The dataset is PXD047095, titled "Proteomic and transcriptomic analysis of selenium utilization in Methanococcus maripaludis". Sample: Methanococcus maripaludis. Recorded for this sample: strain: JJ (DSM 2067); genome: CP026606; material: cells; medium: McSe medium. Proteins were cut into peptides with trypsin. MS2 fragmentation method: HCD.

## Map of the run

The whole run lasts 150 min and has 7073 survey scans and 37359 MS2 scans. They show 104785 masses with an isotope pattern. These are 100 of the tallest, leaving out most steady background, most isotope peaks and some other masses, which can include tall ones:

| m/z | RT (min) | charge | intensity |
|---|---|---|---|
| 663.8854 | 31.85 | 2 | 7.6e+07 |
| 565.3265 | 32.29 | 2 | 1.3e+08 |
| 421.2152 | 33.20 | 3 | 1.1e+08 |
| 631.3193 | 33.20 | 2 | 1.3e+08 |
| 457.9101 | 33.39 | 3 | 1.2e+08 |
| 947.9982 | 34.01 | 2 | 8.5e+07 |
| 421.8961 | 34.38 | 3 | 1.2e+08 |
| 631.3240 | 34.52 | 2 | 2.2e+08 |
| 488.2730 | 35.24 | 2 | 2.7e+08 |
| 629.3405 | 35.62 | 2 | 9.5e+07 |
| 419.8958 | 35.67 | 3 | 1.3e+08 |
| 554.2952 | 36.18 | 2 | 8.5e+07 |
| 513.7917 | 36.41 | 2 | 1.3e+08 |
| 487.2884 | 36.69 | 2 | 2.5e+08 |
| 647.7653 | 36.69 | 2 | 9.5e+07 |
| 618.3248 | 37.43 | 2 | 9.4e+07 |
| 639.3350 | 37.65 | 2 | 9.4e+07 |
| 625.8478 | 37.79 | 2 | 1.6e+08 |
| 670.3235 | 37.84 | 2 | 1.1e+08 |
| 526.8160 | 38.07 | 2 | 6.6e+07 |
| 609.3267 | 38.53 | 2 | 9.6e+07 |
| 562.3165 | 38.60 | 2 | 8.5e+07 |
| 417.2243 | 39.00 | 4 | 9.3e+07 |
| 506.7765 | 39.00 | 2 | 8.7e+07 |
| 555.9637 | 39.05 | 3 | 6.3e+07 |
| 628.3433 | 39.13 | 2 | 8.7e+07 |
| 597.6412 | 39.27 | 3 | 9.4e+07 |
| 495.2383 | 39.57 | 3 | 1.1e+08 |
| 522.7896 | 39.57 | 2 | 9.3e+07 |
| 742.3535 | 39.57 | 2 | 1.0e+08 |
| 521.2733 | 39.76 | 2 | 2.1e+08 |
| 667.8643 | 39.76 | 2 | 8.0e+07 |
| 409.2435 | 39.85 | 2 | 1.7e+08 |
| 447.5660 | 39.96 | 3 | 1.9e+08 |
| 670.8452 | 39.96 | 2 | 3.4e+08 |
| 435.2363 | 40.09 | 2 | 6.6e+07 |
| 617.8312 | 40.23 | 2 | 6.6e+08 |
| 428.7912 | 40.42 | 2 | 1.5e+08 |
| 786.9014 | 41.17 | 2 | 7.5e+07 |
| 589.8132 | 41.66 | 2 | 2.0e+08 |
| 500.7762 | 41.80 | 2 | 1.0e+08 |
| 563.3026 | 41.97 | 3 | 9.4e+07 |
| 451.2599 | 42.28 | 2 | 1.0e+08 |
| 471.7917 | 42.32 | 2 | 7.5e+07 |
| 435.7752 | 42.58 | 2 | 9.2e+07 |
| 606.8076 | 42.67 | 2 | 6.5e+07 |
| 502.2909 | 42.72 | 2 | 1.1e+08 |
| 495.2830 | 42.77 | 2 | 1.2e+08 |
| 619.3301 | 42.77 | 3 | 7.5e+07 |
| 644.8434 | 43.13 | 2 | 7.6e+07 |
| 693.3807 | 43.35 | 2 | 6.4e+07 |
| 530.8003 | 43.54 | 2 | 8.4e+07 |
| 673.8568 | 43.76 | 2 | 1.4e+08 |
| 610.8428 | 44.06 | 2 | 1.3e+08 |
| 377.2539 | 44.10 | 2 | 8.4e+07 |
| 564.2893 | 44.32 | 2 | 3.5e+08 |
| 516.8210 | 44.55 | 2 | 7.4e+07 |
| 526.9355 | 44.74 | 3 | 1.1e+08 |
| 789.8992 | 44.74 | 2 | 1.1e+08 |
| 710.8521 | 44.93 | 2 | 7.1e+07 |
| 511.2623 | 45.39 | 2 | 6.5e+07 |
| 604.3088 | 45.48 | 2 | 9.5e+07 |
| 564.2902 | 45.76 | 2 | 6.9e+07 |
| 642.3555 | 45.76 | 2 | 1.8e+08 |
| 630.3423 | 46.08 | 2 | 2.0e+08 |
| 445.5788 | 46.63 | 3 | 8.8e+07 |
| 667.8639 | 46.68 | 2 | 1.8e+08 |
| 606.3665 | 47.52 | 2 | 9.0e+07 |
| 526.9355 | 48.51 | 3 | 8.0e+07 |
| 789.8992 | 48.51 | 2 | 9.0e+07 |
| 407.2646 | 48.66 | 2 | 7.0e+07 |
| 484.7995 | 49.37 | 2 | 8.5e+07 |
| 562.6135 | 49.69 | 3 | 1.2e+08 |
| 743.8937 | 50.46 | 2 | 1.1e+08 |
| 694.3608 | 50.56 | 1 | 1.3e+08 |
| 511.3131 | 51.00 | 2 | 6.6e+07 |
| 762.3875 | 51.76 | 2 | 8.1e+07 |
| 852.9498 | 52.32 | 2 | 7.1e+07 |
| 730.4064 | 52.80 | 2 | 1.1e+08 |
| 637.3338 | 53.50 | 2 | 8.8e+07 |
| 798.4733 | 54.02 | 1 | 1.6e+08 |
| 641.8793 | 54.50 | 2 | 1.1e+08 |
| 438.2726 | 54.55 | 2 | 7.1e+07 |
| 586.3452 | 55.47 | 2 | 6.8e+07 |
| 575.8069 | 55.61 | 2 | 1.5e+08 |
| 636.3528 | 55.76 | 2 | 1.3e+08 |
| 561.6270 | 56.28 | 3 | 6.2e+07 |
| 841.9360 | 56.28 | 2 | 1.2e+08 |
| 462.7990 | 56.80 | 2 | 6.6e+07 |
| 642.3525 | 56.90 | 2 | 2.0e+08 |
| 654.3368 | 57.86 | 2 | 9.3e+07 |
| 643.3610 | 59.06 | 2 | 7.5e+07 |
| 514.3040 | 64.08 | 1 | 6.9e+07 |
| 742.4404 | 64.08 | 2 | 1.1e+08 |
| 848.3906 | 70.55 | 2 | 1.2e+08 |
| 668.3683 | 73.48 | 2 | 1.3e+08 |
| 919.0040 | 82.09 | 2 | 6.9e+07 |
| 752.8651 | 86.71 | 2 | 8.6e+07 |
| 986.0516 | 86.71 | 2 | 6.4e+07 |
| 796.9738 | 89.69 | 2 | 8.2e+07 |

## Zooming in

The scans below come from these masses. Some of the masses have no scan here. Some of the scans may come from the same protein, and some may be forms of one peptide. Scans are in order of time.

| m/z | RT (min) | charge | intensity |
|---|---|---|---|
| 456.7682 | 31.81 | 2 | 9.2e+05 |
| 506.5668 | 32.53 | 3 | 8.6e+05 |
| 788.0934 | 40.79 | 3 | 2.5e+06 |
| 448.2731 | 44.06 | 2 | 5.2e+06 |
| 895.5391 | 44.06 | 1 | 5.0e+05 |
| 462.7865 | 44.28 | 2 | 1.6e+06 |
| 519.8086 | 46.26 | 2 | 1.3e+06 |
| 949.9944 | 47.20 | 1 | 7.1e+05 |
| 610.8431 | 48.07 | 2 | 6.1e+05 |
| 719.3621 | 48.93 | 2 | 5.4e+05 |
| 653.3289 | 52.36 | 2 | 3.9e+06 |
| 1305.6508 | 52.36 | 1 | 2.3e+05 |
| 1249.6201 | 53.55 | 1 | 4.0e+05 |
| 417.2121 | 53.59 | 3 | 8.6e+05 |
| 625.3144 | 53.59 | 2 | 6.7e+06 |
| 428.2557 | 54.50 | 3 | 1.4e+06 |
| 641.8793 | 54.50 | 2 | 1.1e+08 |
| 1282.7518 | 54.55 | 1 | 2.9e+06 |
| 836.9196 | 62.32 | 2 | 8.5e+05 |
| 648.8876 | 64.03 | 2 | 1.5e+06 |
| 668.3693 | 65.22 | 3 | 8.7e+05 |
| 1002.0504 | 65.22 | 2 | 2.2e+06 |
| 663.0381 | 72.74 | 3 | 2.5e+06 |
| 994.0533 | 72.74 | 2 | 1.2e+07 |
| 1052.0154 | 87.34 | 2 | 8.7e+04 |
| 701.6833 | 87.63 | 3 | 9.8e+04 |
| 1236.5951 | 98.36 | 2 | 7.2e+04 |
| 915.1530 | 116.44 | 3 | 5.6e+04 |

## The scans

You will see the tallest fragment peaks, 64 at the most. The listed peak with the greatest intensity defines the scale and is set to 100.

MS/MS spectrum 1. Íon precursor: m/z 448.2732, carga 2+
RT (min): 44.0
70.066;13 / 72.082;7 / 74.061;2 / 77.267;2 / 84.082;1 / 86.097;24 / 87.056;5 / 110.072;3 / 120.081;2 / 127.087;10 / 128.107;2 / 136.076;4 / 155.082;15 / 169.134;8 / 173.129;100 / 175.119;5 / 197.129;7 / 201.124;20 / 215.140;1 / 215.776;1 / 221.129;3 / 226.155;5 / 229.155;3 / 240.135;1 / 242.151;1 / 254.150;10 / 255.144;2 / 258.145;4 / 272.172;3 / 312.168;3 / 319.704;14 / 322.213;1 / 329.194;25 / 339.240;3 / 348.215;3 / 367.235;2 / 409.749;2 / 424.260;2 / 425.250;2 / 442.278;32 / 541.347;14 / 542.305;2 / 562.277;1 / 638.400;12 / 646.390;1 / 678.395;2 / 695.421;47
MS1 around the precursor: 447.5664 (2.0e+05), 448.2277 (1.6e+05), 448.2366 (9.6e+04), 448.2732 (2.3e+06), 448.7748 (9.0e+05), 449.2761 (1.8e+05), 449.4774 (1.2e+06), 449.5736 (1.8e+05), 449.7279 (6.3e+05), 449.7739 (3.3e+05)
Assignments: y1 = 175.119, y2 = 272.172, y3 = 329.194, y4 = 442.278, y5 = 541.347, y6 = 638.400, y6++ = 319.704, y7 = 695.421, y7++ = 348.215, b2 = 201.124, b3 = 258.145, y2-NH3 = 255.144, y3-NH3 = 312.168, y4-NH3 = 425.250, y7-NH3 = 678.395, b3-H2O = 240.135, a2 = 173.129, int(GP-CO) = 127.087, int(GP) = 155.082, int(PV-CO) = 169.134, int(PV) = 197.129, int(GPV) = 254.150, int(LGPV) = 367.235, immonium P = 70.066, immonium V = 72.082, immonium L/I = 86.097
Hits: {"SLGPVLGPR": "near certain"}
Protein: Large ribosomal subunit protein uL1 (rpl1, Q6M0L0)

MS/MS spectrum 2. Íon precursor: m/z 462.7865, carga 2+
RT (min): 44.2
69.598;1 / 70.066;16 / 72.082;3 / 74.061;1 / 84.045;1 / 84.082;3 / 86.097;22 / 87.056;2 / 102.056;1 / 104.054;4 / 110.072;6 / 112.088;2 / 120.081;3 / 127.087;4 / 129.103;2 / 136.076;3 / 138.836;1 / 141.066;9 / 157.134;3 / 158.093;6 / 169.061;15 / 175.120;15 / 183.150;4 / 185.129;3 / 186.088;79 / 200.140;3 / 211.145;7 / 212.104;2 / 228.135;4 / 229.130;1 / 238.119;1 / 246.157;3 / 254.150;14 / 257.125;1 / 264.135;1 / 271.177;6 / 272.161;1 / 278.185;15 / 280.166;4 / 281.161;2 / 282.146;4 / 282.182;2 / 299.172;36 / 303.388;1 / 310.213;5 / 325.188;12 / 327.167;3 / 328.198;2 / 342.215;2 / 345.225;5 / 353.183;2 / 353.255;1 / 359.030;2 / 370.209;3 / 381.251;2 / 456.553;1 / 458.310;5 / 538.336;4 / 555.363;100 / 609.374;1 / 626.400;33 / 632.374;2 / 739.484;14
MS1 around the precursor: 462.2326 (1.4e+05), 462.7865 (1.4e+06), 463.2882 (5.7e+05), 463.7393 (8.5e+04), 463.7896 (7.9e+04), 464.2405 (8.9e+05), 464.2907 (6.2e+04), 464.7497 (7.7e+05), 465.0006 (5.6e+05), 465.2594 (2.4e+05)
Assignments: y1 = 175.120, y2 = 246.157, y3 = 345.225, y4 = 458.310, y5 = 555.363, y5++ = 278.185, y6 = 626.400, y7 = 739.484, b2 = 186.088, b3 = 299.172, b4 = 370.209, y2-NH3 = 229.130, y3-NH3 = 328.198, y5-NH3 = 538.336, y6-NH3 = 609.374, b2-NH3 = 169.061, b3-H2O = 281.161, b3-NH3 = 282.146, b4-NH3 = 353.183, a2 = 158.093, a3 = 271.177, a4 = 342.215, int(LA-CO) = 157.134, int(PL-CO) = 183.150, int(LA) = 185.129, int(NL-CO) = 200.140, int(PL) = 211.145, int(NL) = 228.135, int(LAP) = 282.182, int(PLV) = 310.213, int(APLV) = 381.251, immonium P = 70.066, immonium V = 72.082, immonium L/I = 86.097, immonium N = 87.056, immonium R-NH3 = 112.088
Hits: {"ANLAPLVAR": "near certain"}
Protein: Large ribosomal subunit protein uL1 (rpl1, Q6M0L0)

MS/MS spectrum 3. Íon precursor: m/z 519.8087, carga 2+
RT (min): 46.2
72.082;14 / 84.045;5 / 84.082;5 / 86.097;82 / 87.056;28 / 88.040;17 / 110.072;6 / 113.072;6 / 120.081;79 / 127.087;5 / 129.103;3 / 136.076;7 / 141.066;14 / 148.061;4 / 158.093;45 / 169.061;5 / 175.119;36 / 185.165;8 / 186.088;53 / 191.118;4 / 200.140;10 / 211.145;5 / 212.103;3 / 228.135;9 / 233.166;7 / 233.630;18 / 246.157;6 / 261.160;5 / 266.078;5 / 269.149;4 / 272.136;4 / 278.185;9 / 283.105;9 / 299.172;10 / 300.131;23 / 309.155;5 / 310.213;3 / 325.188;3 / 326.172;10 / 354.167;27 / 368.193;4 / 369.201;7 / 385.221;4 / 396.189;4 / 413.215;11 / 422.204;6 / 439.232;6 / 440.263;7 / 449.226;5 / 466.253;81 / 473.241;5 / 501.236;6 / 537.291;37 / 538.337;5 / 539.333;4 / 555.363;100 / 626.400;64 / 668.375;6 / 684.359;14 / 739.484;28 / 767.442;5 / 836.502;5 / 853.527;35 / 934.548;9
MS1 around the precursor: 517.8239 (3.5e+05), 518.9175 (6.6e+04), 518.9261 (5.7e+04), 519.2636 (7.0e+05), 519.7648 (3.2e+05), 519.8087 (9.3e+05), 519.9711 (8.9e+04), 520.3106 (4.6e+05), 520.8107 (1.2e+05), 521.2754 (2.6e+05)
Relative to scan 2, the neutral mass is about 114.04 Da heavier. Shared peaks include that scan's y1, y2, y5, y5++, y6 and y7. Shifted by that mass: scan 2's b2 to 300.131 (b3 here), b3 to 413.215 (b4 here).
Assignments: y1 = 175.119, y2 = 246.157, y5 = 555.363, y5++ = 278.185, y6 = 626.400, y7 = 739.484, y8 = 853.527, b2 = 186.088, b3 = 300.131, b4 = 413.215, y5-NH3 = 538.337, y8-NH3 = 836.502, b2-NH3 = 169.061, b3-NH3 = 283.105, b4-NH3 = 396.189, a1 = 87.056, a2 = 158.093, a3 = 272.136, a4 = 385.221, int(NL-CO) = 200.140, int(PL) = 211.145, int(NL) = 228.135, int(ANL) = 299.172, int(PLV) = 310.213, immonium V = 72.082, immonium L/I = 86.097
Hits: {"NANLAPLVAR": "near certain"}
Protein: Large ribosomal subunit protein uL1 (rpl1, Q6M0L0)

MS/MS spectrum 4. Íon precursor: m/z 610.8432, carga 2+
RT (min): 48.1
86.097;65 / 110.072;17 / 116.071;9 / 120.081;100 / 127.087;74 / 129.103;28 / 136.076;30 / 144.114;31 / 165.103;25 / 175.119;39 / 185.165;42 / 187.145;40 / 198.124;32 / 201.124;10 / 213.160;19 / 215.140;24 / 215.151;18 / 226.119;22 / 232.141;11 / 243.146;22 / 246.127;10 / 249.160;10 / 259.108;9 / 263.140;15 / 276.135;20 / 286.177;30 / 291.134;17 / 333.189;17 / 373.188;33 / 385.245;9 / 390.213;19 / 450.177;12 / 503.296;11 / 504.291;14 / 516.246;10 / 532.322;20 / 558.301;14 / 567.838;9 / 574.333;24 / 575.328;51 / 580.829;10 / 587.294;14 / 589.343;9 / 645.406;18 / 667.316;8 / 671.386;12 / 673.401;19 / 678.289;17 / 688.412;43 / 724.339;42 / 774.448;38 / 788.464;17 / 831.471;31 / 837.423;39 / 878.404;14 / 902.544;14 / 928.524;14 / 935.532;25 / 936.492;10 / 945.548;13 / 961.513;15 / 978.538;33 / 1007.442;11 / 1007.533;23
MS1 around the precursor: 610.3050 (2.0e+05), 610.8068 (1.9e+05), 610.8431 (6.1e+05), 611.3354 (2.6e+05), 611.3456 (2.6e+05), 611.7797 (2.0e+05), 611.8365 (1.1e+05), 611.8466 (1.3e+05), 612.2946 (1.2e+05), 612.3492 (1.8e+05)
Assignments: y1 = 175.119, y3 = 390.213, y4 = 503.296, y5 = 574.333, y6 = 673.401, y7 = 774.448, y8 = 945.548, b2 = 276.135, b7 = 831.471, y3-NH3 = 373.188, y8-NH3 = 928.524, b2-NH3 = 259.108, int(TVAI) = 385.245, immonium L/I = 86.097, immonium F = 120.081
Hits: {"FQK(+43.01)TVAINTR": "very likely"}
Protein: Large ribosomal subunit protein uL1 (rpl1, Q6M0L0)

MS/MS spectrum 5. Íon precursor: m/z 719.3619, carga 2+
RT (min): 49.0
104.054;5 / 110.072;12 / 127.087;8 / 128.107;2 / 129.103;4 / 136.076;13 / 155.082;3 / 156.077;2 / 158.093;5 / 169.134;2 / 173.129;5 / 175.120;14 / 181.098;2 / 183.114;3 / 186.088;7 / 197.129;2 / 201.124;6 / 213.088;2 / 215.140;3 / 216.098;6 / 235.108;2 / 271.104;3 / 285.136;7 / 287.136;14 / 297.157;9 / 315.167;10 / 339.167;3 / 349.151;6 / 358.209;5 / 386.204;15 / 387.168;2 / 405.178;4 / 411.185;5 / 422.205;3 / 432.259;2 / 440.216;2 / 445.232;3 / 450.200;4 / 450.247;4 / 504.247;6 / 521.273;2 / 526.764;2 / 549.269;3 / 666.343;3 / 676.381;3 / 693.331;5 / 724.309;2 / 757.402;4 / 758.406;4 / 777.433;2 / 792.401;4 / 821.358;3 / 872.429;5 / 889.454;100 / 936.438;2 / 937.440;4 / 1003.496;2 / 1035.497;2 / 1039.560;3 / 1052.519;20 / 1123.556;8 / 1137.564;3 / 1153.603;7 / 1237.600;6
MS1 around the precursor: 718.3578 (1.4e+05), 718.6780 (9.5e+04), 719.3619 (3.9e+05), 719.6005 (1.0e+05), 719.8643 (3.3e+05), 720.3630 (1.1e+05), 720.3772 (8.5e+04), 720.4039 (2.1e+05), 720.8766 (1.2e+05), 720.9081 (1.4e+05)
Assignments: y1 = 175.120, y3 = 450.247, y5 = 693.331, y6 = 792.401, y7 = 889.454, y7++ = 445.232, y8 = 1052.519, y8++ = 526.764, y9 = 1123.556, y10 = 1237.600, b2 = 201.124, b3 = 315.167, b4 = 386.204, b5 = 549.269, y1-NH3 = 158.093, y7-NH3 = 872.429, y8-NH3 = 1035.497, b2-H2O = 183.114, b3-H2O = 297.157, a2 = 173.129, a4 = 358.209, a5 = 521.273, int(PV-CO) = 169.134, int(NA) = 186.088, int(PV) = 197.129, int(TN) = 216.098, int(AY) = 235.108, int(TNA) = 287.136, int(NAY) = 349.151, int(EFQ-H2O) = 387.168, int(EFQ) = 405.178, int(PVNE) = 440.216, int(TNAY) = 450.200, immonium Y = 136.076
Hits: {"VTNAYPVNEFQR": "near certain"}
Protein: Replication factor A (HNP96_000315, A0A2L1CD91)

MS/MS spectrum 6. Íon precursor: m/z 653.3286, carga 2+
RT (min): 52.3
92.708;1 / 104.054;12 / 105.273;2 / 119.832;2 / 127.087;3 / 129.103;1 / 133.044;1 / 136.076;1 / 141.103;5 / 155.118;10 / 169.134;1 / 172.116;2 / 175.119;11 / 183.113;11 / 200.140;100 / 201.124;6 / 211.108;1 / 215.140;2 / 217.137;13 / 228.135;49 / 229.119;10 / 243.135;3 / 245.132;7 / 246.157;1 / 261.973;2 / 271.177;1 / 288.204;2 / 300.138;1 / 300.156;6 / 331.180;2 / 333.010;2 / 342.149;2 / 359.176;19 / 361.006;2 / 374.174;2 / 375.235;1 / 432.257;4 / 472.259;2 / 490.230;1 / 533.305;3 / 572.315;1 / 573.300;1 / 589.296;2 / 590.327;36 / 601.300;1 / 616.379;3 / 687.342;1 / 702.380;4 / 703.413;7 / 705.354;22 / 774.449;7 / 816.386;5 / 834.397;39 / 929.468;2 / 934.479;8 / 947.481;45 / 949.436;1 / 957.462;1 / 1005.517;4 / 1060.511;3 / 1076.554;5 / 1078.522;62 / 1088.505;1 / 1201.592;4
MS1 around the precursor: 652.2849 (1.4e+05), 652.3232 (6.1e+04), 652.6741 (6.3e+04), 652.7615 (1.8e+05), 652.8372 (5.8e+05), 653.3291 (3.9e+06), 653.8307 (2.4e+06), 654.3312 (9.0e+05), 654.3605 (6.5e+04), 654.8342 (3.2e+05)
Assignments: y1 = 175.119, y2 = 288.204, y3 = 375.235, y4 = 432.257, y5 = 533.305, y6 = 590.327, y7 = 705.354, y8 = 834.397, y9 = 947.481, y10 = 1078.522, b2 = 228.135, b3 = 359.176, b4 = 472.259, b5 = 601.300, y2-NH3 = 271.177, y6-H2O = 572.315, y6-NH3 = 573.300, y7-H2O = 687.342, y8-H2O = 816.386, y9-H2O = 929.468, y10-H2O = 1060.511, b2-NH3 = 211.108, b3-NH3 = 342.149, a2 = 200.140, a3 = 331.180, int(SI-H2O) = 183.113, int(SI) = 201.124, int(LE-CO) = 215.140, int(IM-CO) = 217.137, int(LE) = 243.135, int(IM) = 245.132, int(MLE) = 374.174, immonium M = 104.054
Hits: {"NIMLEDGTGSIR": "near certain"}
Protein: Replication factor A (HNP96_000315, A0A2L1CD91)

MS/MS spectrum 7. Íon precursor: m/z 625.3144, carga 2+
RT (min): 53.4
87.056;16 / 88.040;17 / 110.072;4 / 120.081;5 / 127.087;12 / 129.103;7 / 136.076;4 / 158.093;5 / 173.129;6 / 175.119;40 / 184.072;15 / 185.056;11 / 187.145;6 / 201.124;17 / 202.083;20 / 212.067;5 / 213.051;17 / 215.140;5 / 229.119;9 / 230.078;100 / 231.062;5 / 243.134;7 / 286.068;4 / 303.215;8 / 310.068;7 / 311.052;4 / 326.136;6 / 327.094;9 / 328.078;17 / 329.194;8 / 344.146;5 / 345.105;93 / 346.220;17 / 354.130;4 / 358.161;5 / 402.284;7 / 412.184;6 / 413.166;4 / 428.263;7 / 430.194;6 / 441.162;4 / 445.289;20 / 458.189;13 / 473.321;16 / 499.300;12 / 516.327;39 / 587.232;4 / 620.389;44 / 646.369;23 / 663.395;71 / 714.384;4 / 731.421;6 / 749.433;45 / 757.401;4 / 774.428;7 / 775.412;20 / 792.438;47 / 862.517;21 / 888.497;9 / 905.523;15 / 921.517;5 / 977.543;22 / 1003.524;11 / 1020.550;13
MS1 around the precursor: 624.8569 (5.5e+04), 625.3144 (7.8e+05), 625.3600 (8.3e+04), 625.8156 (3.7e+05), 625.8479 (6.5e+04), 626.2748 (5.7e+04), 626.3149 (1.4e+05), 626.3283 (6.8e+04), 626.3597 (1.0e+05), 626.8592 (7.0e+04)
Assignments: y1 = 175.119, y2 = 346.220, y3 = 445.289, y4 = 516.327, y5 = 663.395, y6 = 792.438, y7 = 905.523, y8 = 1020.550, b2 = 230.078, b3 = 345.105, b4 = 458.189, b5 = 587.232, y1-NH3 = 158.093, y2-NH3 = 329.194, y3-NH3 = 428.263, y4-NH3 = 499.300, y5-NH3 = 646.369, y6-H2O = 774.428, y6-NH3 = 775.412, y7-NH3 = 888.497, y8-NH3 = 1003.524, b2-H2O = 212.067, b2-NH3 = 213.051, b3-H2O = 327.094, b3-NH3 = 328.078, b4-NH3 = 441.162, a1 = 87.056, a2 = 202.083, a4 = 430.194, int(DL-CO) = 201.124, int(LE-CO) = 215.140, int(DL) = 229.119, int(DD) = 231.062, int(LE) = 243.134, int(DDL) = 344.146, int(DLE) = 358.161, immonium D = 88.040, immonium F = 120.081
Hits: {"NDDLEFAVK(+43.01)R": "very likely"}
Protein: Replication factor A (HNP96_000315, A0A2L1CD91)

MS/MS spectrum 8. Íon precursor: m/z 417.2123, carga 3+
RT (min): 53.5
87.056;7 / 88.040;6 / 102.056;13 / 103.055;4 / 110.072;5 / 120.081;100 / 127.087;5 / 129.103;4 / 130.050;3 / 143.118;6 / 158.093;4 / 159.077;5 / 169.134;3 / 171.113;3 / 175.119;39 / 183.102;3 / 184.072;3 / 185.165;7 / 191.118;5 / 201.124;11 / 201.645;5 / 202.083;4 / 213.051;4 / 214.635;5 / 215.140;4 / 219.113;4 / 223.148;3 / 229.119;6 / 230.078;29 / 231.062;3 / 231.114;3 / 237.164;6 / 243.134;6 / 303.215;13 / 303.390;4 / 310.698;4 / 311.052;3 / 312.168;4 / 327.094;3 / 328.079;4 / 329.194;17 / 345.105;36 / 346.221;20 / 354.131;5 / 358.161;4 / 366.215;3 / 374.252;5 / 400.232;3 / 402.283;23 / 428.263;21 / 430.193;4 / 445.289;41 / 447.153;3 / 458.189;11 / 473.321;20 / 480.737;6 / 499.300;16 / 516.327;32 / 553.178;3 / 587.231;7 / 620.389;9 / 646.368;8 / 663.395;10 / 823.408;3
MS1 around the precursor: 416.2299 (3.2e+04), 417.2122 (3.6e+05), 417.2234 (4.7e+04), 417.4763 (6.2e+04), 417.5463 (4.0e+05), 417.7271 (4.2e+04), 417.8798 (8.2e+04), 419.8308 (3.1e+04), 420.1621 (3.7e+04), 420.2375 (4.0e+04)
Same neutral mass as scan 7, in a different charge state and at about the same time. Shared peaks include that scan's b3, b4, b5, y1, y2, y3, y4 and y5.
Assignments: y1 = 175.119, y2 = 346.221, y3 = 445.289, y3++ = 223.148, y4 = 516.327, y5 = 663.395, b2 = 230.078, b3 = 345.105, b4 = 458.189, b5 = 587.231, y1-NH3 = 158.093, y2-NH3 = 329.194, y3-NH3 = 428.263, y3-NH3++ = 214.635, y4-NH3 = 499.300, y5-NH3 = 646.368, b2-NH3 = 213.051, b3-H2O = 327.094, b3-NH3 = 328.079, a1 = 87.056, a2 = 202.083, a4 = 430.193, int(AV-CO) = 143.118, int(AV) = 171.113, int(FA-CO) = 191.118, int(DL-CO) = 201.124, int(LE-CO) = 215.140, int(FA) = 219.113, int(DL) = 229.119, int(DD) = 231.062, int(LE) = 243.134, int(DLE) = 358.161, immonium D = 88.040, immonium E = 102.056, immonium F = 120.081
Hits: {"NDDLEFAVK(+43.01)R": "very likely"}
Protein: Replication factor A (HNP96_000315, A0A2L1CD91)

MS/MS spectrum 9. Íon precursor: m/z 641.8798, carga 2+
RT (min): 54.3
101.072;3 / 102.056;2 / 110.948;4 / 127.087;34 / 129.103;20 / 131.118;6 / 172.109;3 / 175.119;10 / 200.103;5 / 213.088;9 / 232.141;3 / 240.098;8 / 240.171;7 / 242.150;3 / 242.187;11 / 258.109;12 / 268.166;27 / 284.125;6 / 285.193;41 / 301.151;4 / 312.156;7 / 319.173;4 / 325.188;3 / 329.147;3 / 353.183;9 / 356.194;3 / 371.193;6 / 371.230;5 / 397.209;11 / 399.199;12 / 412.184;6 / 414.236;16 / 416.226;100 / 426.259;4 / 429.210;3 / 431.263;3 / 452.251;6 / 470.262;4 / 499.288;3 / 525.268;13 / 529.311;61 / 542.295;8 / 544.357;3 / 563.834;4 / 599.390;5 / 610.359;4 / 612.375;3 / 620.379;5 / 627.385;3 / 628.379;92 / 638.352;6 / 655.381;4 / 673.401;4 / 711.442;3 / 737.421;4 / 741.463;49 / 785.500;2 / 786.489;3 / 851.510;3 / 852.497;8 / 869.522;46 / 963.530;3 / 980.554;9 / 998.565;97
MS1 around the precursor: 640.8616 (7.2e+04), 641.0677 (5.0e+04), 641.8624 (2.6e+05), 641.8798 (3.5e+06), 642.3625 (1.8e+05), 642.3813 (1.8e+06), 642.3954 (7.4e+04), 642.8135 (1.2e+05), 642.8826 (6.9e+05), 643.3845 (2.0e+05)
Assignments: y1 = 175.119, y2 = 232.141, y3 = 319.173, y4 = 416.226, y5 = 529.311, y6 = 628.379, y7 = 741.463, y8 = 869.522, y9 = 998.565, b2 = 285.193, b3 = 414.236, b4 = 542.295, b5 = 655.381, y4-NH3 = 399.199, y8-H2O = 851.510, y8-NH3 = 852.497, y8-H2O++ = 426.259, y9-H2O = 980.554, b2-NH3 = 268.166, b3-NH3 = 397.209, b4-NH3 = 525.268, b5-NH3 = 638.352, b6-NH3 = 737.421, a5 = 627.385, int(EQ-H2O) = 240.098, int(QI) = 242.150, int(EQ) = 258.109, int(K(+43.01)E) = 301.151, int(EQI-H2O) = 353.183, int(EQI) = 371.193, int(K(+43.01)EQ) = 429.210, int(EQIV) = 470.262, immonium Q = 101.072, immonium E = 102.056
Hits: {"LK(+43.01)EQIVLPSGR": "very likely", "(+43.01)-LKEQIVLPSGR": "long shot"}
Protein: Large ribosomal subunit protein uL1 (rpl1, Q6M0L0)

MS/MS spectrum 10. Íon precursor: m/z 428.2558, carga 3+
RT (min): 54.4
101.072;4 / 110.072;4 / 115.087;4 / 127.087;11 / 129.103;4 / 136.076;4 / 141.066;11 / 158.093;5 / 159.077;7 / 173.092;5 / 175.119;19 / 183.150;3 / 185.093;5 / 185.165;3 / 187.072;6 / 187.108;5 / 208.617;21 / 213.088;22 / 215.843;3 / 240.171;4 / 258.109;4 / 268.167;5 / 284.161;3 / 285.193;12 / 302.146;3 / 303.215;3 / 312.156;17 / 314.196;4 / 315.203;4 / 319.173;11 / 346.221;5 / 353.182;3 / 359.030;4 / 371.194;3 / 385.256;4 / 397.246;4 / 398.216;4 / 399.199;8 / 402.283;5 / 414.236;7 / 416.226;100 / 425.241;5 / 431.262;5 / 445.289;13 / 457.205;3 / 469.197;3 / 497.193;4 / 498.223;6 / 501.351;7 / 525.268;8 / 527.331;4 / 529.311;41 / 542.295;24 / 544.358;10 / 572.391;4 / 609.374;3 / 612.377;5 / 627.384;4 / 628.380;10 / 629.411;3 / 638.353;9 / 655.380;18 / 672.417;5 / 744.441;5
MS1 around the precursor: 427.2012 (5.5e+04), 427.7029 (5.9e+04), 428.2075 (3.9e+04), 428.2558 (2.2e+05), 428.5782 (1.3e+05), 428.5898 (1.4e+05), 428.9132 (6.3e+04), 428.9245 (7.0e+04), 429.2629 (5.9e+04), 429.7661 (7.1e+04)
The same neutral mass as scan 9, in a different charge state and at about the same time. Recurring here: that scan's b3, b4, b5, y1, y3, y4, y5 and y6.
Assignments: y1 = 175.119, y3 = 319.173, y4 = 416.226, y4++ = 208.617, y5 = 529.311, y6 = 628.380, b2 = 285.193, b3 = 414.236, b4 = 542.295, b5 = 655.380, y1-NH3 = 158.093, y3-NH3 = 302.146, y4-H2O = 398.216, y4-NH3 = 399.199, b2-NH3 = 268.167, b4-NH3 = 525.268, b5-NH3 = 638.353, a5 = 627.384, int(PS) = 185.093, int(EQ) = 258.109, int(EQI-H2O) = 353.182, int(EQI) = 371.194, int(VLPS) = 397.246, immonium Q = 101.072
Hits: {"LK(+43.01)EQIVLPSGR": "likely", "(+43.01)-LKEQIVLPSGR": "long shot"}
Protein: Large ribosomal subunit protein uL1 (rpl1, Q6M0L0)

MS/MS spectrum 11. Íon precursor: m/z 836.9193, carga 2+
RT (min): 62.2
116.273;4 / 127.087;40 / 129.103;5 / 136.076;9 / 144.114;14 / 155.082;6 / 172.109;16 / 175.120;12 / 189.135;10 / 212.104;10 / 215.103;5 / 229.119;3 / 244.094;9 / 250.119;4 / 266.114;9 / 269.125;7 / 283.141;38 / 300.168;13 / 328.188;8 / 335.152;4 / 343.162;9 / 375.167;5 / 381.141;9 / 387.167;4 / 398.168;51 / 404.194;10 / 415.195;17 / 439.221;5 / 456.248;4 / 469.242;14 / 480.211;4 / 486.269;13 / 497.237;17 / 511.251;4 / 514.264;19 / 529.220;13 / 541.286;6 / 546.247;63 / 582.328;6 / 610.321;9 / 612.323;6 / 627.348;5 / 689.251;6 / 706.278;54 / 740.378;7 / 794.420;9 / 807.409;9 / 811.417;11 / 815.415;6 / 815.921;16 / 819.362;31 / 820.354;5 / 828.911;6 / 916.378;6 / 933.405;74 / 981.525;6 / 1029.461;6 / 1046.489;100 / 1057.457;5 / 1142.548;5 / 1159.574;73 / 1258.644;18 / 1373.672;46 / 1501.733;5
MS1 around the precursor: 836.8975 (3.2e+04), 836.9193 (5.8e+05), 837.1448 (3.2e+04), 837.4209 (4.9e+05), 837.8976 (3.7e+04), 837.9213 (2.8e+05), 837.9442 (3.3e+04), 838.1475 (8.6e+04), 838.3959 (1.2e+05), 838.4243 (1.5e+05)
Assignments: y1 = 175.120, y2 = 335.152, y4 = 546.247, y5 = 706.278, y6 = 819.362, y7 = 933.405, y8 = 1046.489, y9 = 1159.574, y10 = 1258.644, y11 = 1373.672, y12 = 1501.733, b2 = 300.168, b3 = 415.195, b4 = 514.264, b5 = 627.348, y4-NH3 = 529.220, y5-NH3 = 689.251, y7-NH3 = 916.378, y8-NH3 = 1029.461, y9-NH3 = 1142.548, b2-NH3 = 283.141, b3-NH3 = 398.168, b4-NH3 = 497.237, b5-NH3 = 610.321, a1 = 144.114, a4 = 486.269, int(PN) = 212.104, int(DV) = 215.103, int(QD) = 244.094, int(DVI) = 328.188, int(QDV) = 343.162, int(QDVI) = 456.248
Hits: {"K(+43.01)QDVILNLC(+57.02)PNC(+57.02)R": "likely", "(+43.01)-KQDVILNLC(+57.02)PNC(+57.02)R": "long shot"}
Protein: Replication factor A (HNP96_000315, A0A2L1CD91)

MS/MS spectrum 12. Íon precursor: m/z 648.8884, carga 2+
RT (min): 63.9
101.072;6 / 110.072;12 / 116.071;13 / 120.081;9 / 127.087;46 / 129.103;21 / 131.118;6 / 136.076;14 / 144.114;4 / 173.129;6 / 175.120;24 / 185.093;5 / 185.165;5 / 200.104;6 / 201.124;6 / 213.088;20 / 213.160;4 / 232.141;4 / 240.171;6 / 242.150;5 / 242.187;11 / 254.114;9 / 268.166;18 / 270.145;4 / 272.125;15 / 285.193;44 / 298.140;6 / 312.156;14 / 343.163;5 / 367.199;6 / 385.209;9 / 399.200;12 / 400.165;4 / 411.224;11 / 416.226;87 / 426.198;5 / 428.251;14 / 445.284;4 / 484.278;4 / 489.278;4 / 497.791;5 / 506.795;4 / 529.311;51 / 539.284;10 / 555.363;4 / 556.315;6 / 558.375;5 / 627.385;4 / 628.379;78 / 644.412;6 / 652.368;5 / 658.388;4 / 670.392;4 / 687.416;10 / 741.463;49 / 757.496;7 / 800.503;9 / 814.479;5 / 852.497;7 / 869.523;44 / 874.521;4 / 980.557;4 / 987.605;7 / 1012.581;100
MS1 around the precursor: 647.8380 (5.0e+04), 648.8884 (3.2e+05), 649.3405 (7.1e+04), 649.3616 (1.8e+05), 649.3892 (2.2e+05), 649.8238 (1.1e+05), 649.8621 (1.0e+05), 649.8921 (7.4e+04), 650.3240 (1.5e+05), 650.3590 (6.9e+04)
Compared with scan 9, the neutral mass is about 14.02 Da heavier. The peaks in common include scan 9's y1, y2, y4, y5, y6, y7 and y8. Moved by the same mass: that scan's b3 to 428.251, b4 to 556.315.
Assignments: y1 = 175.120, y2 = 232.141, y4 = 416.226, y5 = 529.311, y6 = 628.379, y7 = 741.463, y8 = 869.523, b3 = 428.251, b4 = 556.315, y4-NH3 = 399.200, y8-NH3 = 852.497, y9-H2O = 980.557, b3-NH3 = 411.224, b4-NH3 = 539.284, b5-NH3 = 652.368, int(PS) = 185.093, int(IV-CO) = 185.165, int(IV) = 213.160, int(QI) = 242.150, immonium Q = 101.072
Hits: {"(+57.02)-LKEQIVLPSGR": "likely", "LKE(+57.02)QIVLPSGR": "long shot"}
Protein: Large ribosomal subunit protein uL1 (rpl1, Q6M0L0), if the peptide is right

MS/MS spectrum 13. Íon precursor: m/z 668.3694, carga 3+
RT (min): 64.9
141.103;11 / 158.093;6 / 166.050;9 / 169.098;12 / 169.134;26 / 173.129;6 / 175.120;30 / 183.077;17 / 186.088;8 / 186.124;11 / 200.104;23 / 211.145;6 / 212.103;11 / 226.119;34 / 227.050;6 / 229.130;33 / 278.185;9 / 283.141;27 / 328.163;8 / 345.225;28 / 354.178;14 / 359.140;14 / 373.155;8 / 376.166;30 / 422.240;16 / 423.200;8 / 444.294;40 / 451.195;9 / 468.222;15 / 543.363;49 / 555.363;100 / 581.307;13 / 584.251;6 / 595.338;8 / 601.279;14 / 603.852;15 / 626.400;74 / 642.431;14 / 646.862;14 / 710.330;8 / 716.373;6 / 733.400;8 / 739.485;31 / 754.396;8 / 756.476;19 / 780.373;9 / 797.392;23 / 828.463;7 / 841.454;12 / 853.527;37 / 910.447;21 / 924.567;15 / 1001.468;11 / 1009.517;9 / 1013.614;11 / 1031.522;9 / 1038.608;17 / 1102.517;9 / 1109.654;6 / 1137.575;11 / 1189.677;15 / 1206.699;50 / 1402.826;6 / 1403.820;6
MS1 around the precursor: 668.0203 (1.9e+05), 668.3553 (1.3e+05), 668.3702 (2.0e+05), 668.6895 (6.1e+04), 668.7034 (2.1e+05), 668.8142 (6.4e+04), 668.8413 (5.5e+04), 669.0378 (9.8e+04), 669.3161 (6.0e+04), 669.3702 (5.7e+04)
Assignments: y1 = 175.120, y3 = 345.225, y5 = 555.363, y5++ = 278.185, y6 = 626.400, y7 = 739.485, y8 = 853.527, y9 = 924.567, y10 = 1038.608, y11 = 1109.654, y12 = 1206.699, y12++ = 603.852, y14 = 1402.826, b2 = 229.130, b3 = 376.166, b5 = 601.279, y1-NH3 = 158.093, y12-NH3 = 1189.677, y12-NH3++ = 595.338, b2-NH3 = 212.103, b3-NH3 = 359.140, b5-NH3 = 584.251, b7-CH4SO = 733.400, b7-NH3 = 780.373, int(PA-CO) = 141.103, int(PA) = 169.098, int(AN) = 186.088, int(PL) = 211.145, int(PQ) = 226.119, int(PAN) = 283.141, int(PANA) = 354.178, int(M(+15.99)PQ) = 373.155, int(PQPV) = 422.240, int(PANAN) = 468.222, int(PANANL) = 581.307, y14 iso1 = 1403.820
Hits: {"GK(+43.01)M(+15.99)PQPVPANANLAPLVAR": "toss-up", "(+43.01)-GKM(+15.99)PQPVPANANLAPLVAR": "toss-up"}
Protein: Large ribosomal subunit protein uL1 (rpl1, Q6M0L0)

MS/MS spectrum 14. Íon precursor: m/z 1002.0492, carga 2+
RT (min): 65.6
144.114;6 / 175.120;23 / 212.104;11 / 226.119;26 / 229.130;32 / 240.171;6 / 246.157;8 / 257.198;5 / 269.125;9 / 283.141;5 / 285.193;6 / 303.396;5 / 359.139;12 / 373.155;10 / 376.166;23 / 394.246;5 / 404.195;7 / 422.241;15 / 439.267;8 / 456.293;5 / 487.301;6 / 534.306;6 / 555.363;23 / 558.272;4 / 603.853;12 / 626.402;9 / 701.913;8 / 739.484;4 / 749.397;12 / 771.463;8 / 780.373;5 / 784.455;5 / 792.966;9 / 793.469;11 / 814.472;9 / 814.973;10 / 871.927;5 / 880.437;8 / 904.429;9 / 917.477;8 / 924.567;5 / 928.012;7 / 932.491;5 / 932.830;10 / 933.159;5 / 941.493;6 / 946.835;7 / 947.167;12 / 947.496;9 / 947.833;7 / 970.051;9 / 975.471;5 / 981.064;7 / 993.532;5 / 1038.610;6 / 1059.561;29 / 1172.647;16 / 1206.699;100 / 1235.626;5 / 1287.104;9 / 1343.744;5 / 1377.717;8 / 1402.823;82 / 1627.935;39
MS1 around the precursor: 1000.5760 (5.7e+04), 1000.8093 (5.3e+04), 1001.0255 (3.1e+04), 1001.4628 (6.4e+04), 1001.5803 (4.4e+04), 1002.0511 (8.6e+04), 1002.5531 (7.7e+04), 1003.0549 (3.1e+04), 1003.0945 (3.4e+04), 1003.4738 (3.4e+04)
Relative to scan 3, the neutral mass is about 964.48 Da heavier. The peaks in common include that scan's y1, y2, y5, y6 and y7.
Assignments: y1 = 175.120, y2 = 246.157, y5 = 555.363, y6 = 626.402, y7 = 739.484, y9 = 924.567, y10 = 1038.610, y12 = 1206.699, y12++ = 603.853, y14 = 1402.823, y14++ = 701.913, y16 = 1627.935, y16++ = 814.472, b2 = 229.130, b3 = 376.166, b2-NH3 = 212.104, b3-NH3 = 359.139, b7-NH3 = 780.373, p-CH4SO++ = 970.051, p-NH3++ = 993.532, int(PQ) = 226.119, int(PAN) = 283.141, int(M(+15.99)PQ) = 373.155, int(PQPV) = 422.241, y16++ iso1 = 814.973
Hits: {"GK(+43.01)M(+15.99)PQPVPANANLAPLVAR": "toss-up", "(+43.01)-GKM(+15.99)PQPVPANANLAPLVAR": "long shot"}
Protein: Large ribosomal subunit protein uL1 (rpl1, Q6M0L0)

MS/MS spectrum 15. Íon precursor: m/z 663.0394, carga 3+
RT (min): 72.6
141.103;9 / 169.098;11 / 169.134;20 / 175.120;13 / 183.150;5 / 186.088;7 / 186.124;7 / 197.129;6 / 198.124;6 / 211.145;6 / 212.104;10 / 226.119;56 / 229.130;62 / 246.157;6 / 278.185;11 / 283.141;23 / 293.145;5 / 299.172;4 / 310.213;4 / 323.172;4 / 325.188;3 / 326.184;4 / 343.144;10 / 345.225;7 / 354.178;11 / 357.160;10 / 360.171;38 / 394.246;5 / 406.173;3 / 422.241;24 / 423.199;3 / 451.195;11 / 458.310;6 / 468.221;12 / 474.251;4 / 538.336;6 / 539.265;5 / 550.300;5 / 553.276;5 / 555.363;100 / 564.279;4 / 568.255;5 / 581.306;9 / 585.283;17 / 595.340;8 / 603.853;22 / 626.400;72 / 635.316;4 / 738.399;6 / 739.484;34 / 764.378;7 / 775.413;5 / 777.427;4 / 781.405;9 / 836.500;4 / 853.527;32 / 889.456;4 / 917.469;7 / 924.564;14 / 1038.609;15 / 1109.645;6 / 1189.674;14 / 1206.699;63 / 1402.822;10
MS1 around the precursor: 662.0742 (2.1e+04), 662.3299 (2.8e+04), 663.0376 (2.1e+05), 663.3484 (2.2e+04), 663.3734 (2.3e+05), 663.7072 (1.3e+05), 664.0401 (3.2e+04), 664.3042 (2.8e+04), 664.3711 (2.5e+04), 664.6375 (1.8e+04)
Against scan 3, this peptide measures about 948.49 Da heavier. Shared peaks include scan 3's y1, y2, y5, y5++, y6, y7 and y8.
Assignments: y1 = 175.120, y2 = 246.157, y3 = 345.225, y4 = 458.310, y5 = 555.363, y5++ = 278.185, y6 = 626.400, y7 = 739.484, y8 = 853.527, y9 = 924.564, y10 = 1038.609, y11 = 1109.645, y12 = 1206.699, y12++ = 603.853, y14 = 1402.822, b2 = 229.130, b3 = 360.171, b5 = 585.283, b5++ = 293.145, b7 = 781.405, y5-NH3 = 538.336, y8-NH3 = 836.500, y12-NH3 = 1189.674, y12-NH3++ = 595.340, b2-NH3 = 212.104, b3-NH3 = 343.144, b5-NH3 = 568.255, b7-NH3 = 764.378, int(PA-CO) = 141.103, int(PA) = 169.098, int(PV-CO) = 169.134, int(PL-CO) = 183.150, int(AN) = 186.088, int(PV) = 197.129, int(PQ-CO) = 198.124, int(PL) = 211.145, int(PQ) = 226.119, int(PAN) = 283.141, int(ANL) = 299.172, int(PLV) = 310.213, int(PQP) = 323.172, int(QPV) = 325.188, int(PANA) = 354.178, int(MPQ) = 357.160, int(PQPV) = 422.241, int(PANAN) = 468.221, int(PVPANA) = 550.300, int(PANANL) = 581.306
Hits: {"(+43.01)-GKMPQPVPANANLAPLVAR": "toss-up", "GK(+43.01)MPQPVPANANLAPLVAR": "long shot"}
Protein: Large ribosomal subunit protein uL1 (rpl1, Q6M0L0)

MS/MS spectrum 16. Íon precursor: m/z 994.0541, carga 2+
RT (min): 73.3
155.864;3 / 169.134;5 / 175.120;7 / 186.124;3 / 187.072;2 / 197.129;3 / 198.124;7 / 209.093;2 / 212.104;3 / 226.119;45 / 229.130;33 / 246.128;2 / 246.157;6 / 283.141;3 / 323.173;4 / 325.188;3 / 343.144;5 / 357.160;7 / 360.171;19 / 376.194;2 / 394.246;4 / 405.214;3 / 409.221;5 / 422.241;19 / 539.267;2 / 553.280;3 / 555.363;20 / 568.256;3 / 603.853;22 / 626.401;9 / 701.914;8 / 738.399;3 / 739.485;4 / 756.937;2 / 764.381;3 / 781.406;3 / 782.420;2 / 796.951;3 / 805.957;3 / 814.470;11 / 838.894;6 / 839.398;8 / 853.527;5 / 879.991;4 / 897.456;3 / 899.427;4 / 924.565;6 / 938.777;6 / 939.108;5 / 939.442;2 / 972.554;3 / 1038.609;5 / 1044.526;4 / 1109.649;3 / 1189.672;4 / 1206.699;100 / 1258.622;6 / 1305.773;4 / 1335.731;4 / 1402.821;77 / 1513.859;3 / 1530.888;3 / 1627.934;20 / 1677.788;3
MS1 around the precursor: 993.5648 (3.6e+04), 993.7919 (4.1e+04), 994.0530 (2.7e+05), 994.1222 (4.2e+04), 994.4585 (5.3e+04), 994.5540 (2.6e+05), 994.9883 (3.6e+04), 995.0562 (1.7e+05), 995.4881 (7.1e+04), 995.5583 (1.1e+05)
Relative to scan 3, the neutral mass is about 948.49 Da heavier. Shared peaks include scan 3's y1, y2, y5, y6, y7 and y8.
Assignments: y1 = 175.120, y2 = 246.157, y5 = 555.363, y6 = 626.401, y7 = 739.485, y8 = 853.527, y9 = 924.565, y10 = 1038.609, y11 = 1109.649, y12 = 1206.699, y12++ = 603.853, y13 = 1305.773, y14 = 1402.821, y14++ = 701.914, y15 = 1530.888, y16 = 1627.934, y16++ = 814.470, y17++ = 879.991, b2 = 229.130, b3 = 360.171, b7 = 781.406, y12-NH3 = 1189.672, y15-NH3 = 1513.859, y16-NH3++ = 805.957, b2-NH3 = 212.104, b3-NH3 = 343.144, b5-NH3 = 568.256, b7-NH3 = 764.381, int(PV-CO) = 169.134, int(PV) = 197.129, int(PQ-CO) = 198.124, int(PQ) = 226.119, int(PAN) = 283.141, int(PQP) = 323.173, int(QPV) = 325.188, int(MPQ) = 357.160, int(PQPV) = 422.241
Hits: {"GK(+43.01)MPQPVPANANLAPLVAR": "very likely"}
Protein: Large ribosomal subunit protein uL1 (rpl1, Q6M0L0)

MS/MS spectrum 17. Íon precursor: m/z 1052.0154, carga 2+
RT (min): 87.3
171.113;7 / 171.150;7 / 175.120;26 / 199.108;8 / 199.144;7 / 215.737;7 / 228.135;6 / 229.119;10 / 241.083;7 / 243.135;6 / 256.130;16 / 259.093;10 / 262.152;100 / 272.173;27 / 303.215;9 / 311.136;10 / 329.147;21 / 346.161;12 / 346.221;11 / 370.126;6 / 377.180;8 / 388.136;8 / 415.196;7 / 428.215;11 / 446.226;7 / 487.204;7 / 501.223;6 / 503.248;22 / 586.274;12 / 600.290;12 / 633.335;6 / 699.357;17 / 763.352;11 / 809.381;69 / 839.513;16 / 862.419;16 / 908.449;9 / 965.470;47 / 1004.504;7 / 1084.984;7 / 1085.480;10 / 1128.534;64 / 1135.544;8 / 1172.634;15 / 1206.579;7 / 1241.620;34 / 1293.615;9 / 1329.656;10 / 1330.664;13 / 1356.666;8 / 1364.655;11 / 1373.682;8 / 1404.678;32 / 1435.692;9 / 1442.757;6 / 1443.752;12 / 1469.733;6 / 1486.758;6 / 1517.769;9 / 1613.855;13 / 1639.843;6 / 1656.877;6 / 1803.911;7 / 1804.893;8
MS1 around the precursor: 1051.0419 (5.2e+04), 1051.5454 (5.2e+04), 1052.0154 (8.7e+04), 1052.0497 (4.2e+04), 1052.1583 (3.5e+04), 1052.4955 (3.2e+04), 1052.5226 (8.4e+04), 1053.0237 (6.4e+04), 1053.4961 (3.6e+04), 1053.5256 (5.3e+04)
Assignments: y1 = 175.120, y2 = 262.152, y3 = 377.180, y7 = 809.381, y8 = 908.449, y9 = 965.470, y10 = 1128.534, y11 = 1241.620, y12 = 1404.678, y13 = 1517.769, b2 = 199.144, b5 = 586.274, b6 = 699.357, b7 = 862.419, a2 = 171.150, int(PT-CO) = 171.113, int(PT) = 199.108, int(VE) = 229.119, int(EE-H2O) = 241.083, int(EL) = 243.135, int(EE) = 259.093, int(EEE-H2O) = 370.126, int(EEE) = 388.136, int(VEEE) = 487.204, int(EEEL) = 501.223
Hits: {"VVEEELYIYGVPTSFDSR": "very likely"}
Protein: Ribose-5-phosphate isomerase A (rpiA, Q6LY04)

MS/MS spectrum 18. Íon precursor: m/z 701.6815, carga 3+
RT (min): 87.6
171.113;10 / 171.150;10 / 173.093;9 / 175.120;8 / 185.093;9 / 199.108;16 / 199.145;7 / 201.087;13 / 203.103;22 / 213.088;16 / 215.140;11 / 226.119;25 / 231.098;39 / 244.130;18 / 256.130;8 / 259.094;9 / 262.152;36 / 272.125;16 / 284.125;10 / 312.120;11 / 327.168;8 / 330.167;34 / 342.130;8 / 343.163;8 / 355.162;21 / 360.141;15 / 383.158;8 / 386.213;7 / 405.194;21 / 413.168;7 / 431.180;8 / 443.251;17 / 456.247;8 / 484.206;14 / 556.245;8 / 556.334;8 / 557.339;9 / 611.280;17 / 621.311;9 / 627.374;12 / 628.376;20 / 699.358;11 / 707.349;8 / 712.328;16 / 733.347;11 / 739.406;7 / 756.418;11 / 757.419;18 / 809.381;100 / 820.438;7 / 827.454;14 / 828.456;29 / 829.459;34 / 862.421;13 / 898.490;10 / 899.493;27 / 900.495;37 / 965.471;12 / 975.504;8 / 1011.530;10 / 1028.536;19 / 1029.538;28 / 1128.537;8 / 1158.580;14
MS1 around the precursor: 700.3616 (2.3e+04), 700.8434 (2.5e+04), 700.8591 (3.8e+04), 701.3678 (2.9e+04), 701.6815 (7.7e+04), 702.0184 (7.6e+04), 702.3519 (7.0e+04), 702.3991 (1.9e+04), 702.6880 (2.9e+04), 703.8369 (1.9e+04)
Same neutral mass as scan 17, at another charge and at about the same time. Recurring here: that scan's b2, b6, b7, y1, y2, y7, y9 and y10.
Assignments: y1 = 175.120, y2 = 262.152, y5 = 611.280, y6 = 712.328, y7 = 809.381, y7++ = 405.194, y9 = 965.471, y10 = 1128.537, y11++ = 621.311, b2 = 199.145, b6 = 699.358, b7 = 862.421, b8 = 975.504, a2 = 171.150
Hits: {"VVEEELYIYGVPTSFDSR": "near certain"}
Protein: Ribose-5-phosphate isomerase A (rpiA, Q6LY04)

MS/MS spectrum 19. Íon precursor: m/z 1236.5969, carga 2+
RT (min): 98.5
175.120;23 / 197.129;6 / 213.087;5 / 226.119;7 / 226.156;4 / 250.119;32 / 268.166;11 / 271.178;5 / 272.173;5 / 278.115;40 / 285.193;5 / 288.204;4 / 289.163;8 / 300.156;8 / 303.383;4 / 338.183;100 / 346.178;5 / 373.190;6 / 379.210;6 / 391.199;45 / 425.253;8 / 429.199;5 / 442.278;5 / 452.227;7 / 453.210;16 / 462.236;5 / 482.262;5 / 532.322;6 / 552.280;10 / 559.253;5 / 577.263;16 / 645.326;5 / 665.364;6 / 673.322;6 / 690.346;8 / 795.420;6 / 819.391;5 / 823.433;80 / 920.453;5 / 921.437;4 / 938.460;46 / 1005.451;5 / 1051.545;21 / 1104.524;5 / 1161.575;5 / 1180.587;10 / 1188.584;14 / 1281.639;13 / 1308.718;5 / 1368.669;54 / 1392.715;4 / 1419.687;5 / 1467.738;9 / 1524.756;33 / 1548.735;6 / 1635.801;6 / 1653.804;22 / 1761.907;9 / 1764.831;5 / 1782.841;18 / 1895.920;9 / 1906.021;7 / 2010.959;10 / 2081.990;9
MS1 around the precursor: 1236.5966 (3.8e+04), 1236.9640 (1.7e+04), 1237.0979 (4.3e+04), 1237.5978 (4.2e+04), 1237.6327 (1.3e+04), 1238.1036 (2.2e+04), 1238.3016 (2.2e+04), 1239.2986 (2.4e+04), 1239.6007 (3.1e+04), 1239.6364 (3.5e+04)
Assignments: y1 = 175.120, y2 = 338.183, y3 = 453.210, y4 = 552.280, y5 = 665.364, y7 = 823.433, y8 = 938.460, y9 = 1051.545, y10 = 1180.587, y11 = 1281.639, y12 = 1368.669, y13 = 1467.738, y14 = 1524.756, y15 = 1653.804, y16 = 1782.841, y17 = 1895.920, y18 = 2010.959, y19 = 2081.990, b2 = 278.115, b3 = 391.199, b4 = 462.236, b5 = 577.263, b6 = 690.346, b7 = 819.391, b9 = 1005.451, b10 = 1104.524, y8-H2O = 920.453, y8-NH3 = 921.437, y15-H2O = 1635.801, y16-H2O = 1764.831, b3-H2O = 373.190, b5-H2O = 559.253, b6-NH3 = 673.322, a2 = 250.119, int(IAD) = 300.156, int(ADLE) = 429.199
Hits: {"NYIADLEEGVSTEIN(+0.98)GTIVDYR": "near certain"}
Protein: Replication factor A (HNP96_000315, A0A2L1CD91)

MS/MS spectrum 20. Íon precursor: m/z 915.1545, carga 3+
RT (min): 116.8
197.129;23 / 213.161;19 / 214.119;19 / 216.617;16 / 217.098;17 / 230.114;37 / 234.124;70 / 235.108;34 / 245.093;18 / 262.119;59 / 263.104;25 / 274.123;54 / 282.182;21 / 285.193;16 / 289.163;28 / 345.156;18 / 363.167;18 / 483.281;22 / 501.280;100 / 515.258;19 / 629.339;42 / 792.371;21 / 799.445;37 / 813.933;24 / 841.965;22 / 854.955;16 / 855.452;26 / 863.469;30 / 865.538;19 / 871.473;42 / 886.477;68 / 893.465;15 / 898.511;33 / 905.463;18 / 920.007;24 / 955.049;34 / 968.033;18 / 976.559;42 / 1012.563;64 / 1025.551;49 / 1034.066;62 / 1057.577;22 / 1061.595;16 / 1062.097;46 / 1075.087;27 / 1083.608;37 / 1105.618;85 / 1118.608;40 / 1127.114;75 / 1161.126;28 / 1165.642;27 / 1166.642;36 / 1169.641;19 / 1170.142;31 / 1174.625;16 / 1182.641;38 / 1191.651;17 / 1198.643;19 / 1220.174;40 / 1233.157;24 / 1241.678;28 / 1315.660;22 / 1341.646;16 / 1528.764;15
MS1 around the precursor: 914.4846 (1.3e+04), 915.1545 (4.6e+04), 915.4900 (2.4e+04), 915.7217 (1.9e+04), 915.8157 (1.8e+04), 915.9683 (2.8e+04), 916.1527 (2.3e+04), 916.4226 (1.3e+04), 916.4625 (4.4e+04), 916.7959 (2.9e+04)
Assignments: y2 = 289.163, y4 = 515.258, y7 = 871.473, y13++ = 813.933, y14++ = 863.469, y15++ = 920.007, y16++ = 976.559, y17++ = 1034.066, y18++ = 1083.608, y19++ = 1127.114, y21++ = 1241.678, b2 = 262.119, b3 = 363.167, y14-NH3++ = 854.955, y16-NH3++ = 968.033, y17-NH3++ = 1025.551, y18-NH3++ = 1075.087, y19-NH3++ = 1118.608, y20-NH3++ = 1182.641, y21-NH3++ = 1233.157, b2-NH3 = 245.093, b3-H2O = 345.156, a2 = 234.124, y14-NH3++ iso1 = 855.452
Hits: {"NFTQSVDLIVNLK(+43.01)ELDLSRPENR": "likely"}
Protein: Large ribosomal subunit protein uL1 (rpl1, Q6M0L0), if the peptide is right

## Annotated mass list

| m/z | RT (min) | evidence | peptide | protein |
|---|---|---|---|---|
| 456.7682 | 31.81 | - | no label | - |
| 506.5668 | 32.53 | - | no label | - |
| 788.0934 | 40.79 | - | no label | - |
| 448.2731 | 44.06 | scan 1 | SLGPVLGPR | rpl1 |
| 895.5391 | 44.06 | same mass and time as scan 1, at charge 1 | SLGPVLGPR | rpl1 |
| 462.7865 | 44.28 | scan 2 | ANLAPLVAR | rpl1 |
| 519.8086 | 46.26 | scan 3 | NANLAPLVAR | rpl1 |
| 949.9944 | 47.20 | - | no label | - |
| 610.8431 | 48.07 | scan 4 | FQK(+43.01)TVAINTR | rpl1 |
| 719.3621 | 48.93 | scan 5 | VTNAYPVNEFQR | Replication factor A (A0A2L1CD91) |
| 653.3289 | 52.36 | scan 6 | NIMLEDGTGSIR | Replication factor A (A0A2L1CD91) |
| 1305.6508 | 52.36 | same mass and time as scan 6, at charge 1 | NIMLEDGTGSIR | Replication factor A (A0A2L1CD91) |
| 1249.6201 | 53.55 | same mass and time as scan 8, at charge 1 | NDDLEFAVK(+43.01)R | Replication factor A (A0A2L1CD91) |
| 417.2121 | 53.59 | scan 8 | NDDLEFAVK(+43.01)R | Replication factor A (A0A2L1CD91) |
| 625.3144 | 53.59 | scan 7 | NDDLEFAVK(+43.01)R | Replication factor A (A0A2L1CD91) |
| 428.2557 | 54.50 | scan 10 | LK(+43.01)EQIVLPSGR (site uncertain) | rpl1 |
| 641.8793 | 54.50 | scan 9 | LK(+43.01)EQIVLPSGR (site uncertain) | rpl1 |
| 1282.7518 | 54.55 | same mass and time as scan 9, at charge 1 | LK(+43.01)EQIVLPSGR (site uncertain) | rpl1 |
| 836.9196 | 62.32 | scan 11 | K(+43.01)QDVILNLC(+57.02)PNC(+57.02)R (site uncertain) | Replication factor A (A0A2L1CD91) |
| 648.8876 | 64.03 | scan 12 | (+57.02)-LKEQIVLPSGR (uncertain) | rpl1, if the peptide is right |
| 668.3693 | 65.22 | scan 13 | GK(+43.01)M(+15.99)PQPVPANANLAPLVAR (site uncertain) | rpl1 |
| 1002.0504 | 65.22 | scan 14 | GK(+43.01)M(+15.99)PQPVPANANLAPLVAR (site uncertain) | rpl1 |
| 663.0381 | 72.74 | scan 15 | (+43.01)-GKMPQPVPANANLAPLVAR (site uncertain) | rpl1 |
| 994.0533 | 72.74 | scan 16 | GK(+43.01)MPQPVPANANLAPLVAR | rpl1 |
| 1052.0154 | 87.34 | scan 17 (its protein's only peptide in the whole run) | VVEEELYIYGVPTSFDSR | rpiA (rests on one peptide) |
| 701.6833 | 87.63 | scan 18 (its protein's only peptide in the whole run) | VVEEELYIYGVPTSFDSR | rpiA (rests on one peptide) |
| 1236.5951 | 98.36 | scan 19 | NYIADLEEGVSTEIN(+0.98)GTIVDYR | Replication factor A (A0A2L1CD91) |
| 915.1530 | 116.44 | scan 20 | NFTQSVDLIVNLK(+43.01)ELDLSRPENR (uncertain) | rpl1, if the peptide is right |

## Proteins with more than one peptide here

- Scans 1, 2, 3, 4, 9, 10, 13, 14, 15 and 16: 6 peptides of Large ribosomal subunit protein uL1 (rpl1, Q6M0L0). These scans cover residues 44-54 and 118-155 of its 213 residues. Scans 12 and 20 may belong here too.
- Scans 5, 6, 7, 8, 11 and 19: 5 peptides of Replication factor A (HNP96_000315, A0A2L1CD91). These scans cover residues 412-423, 433-444, 500-534 and 617-626 of its 642 residues.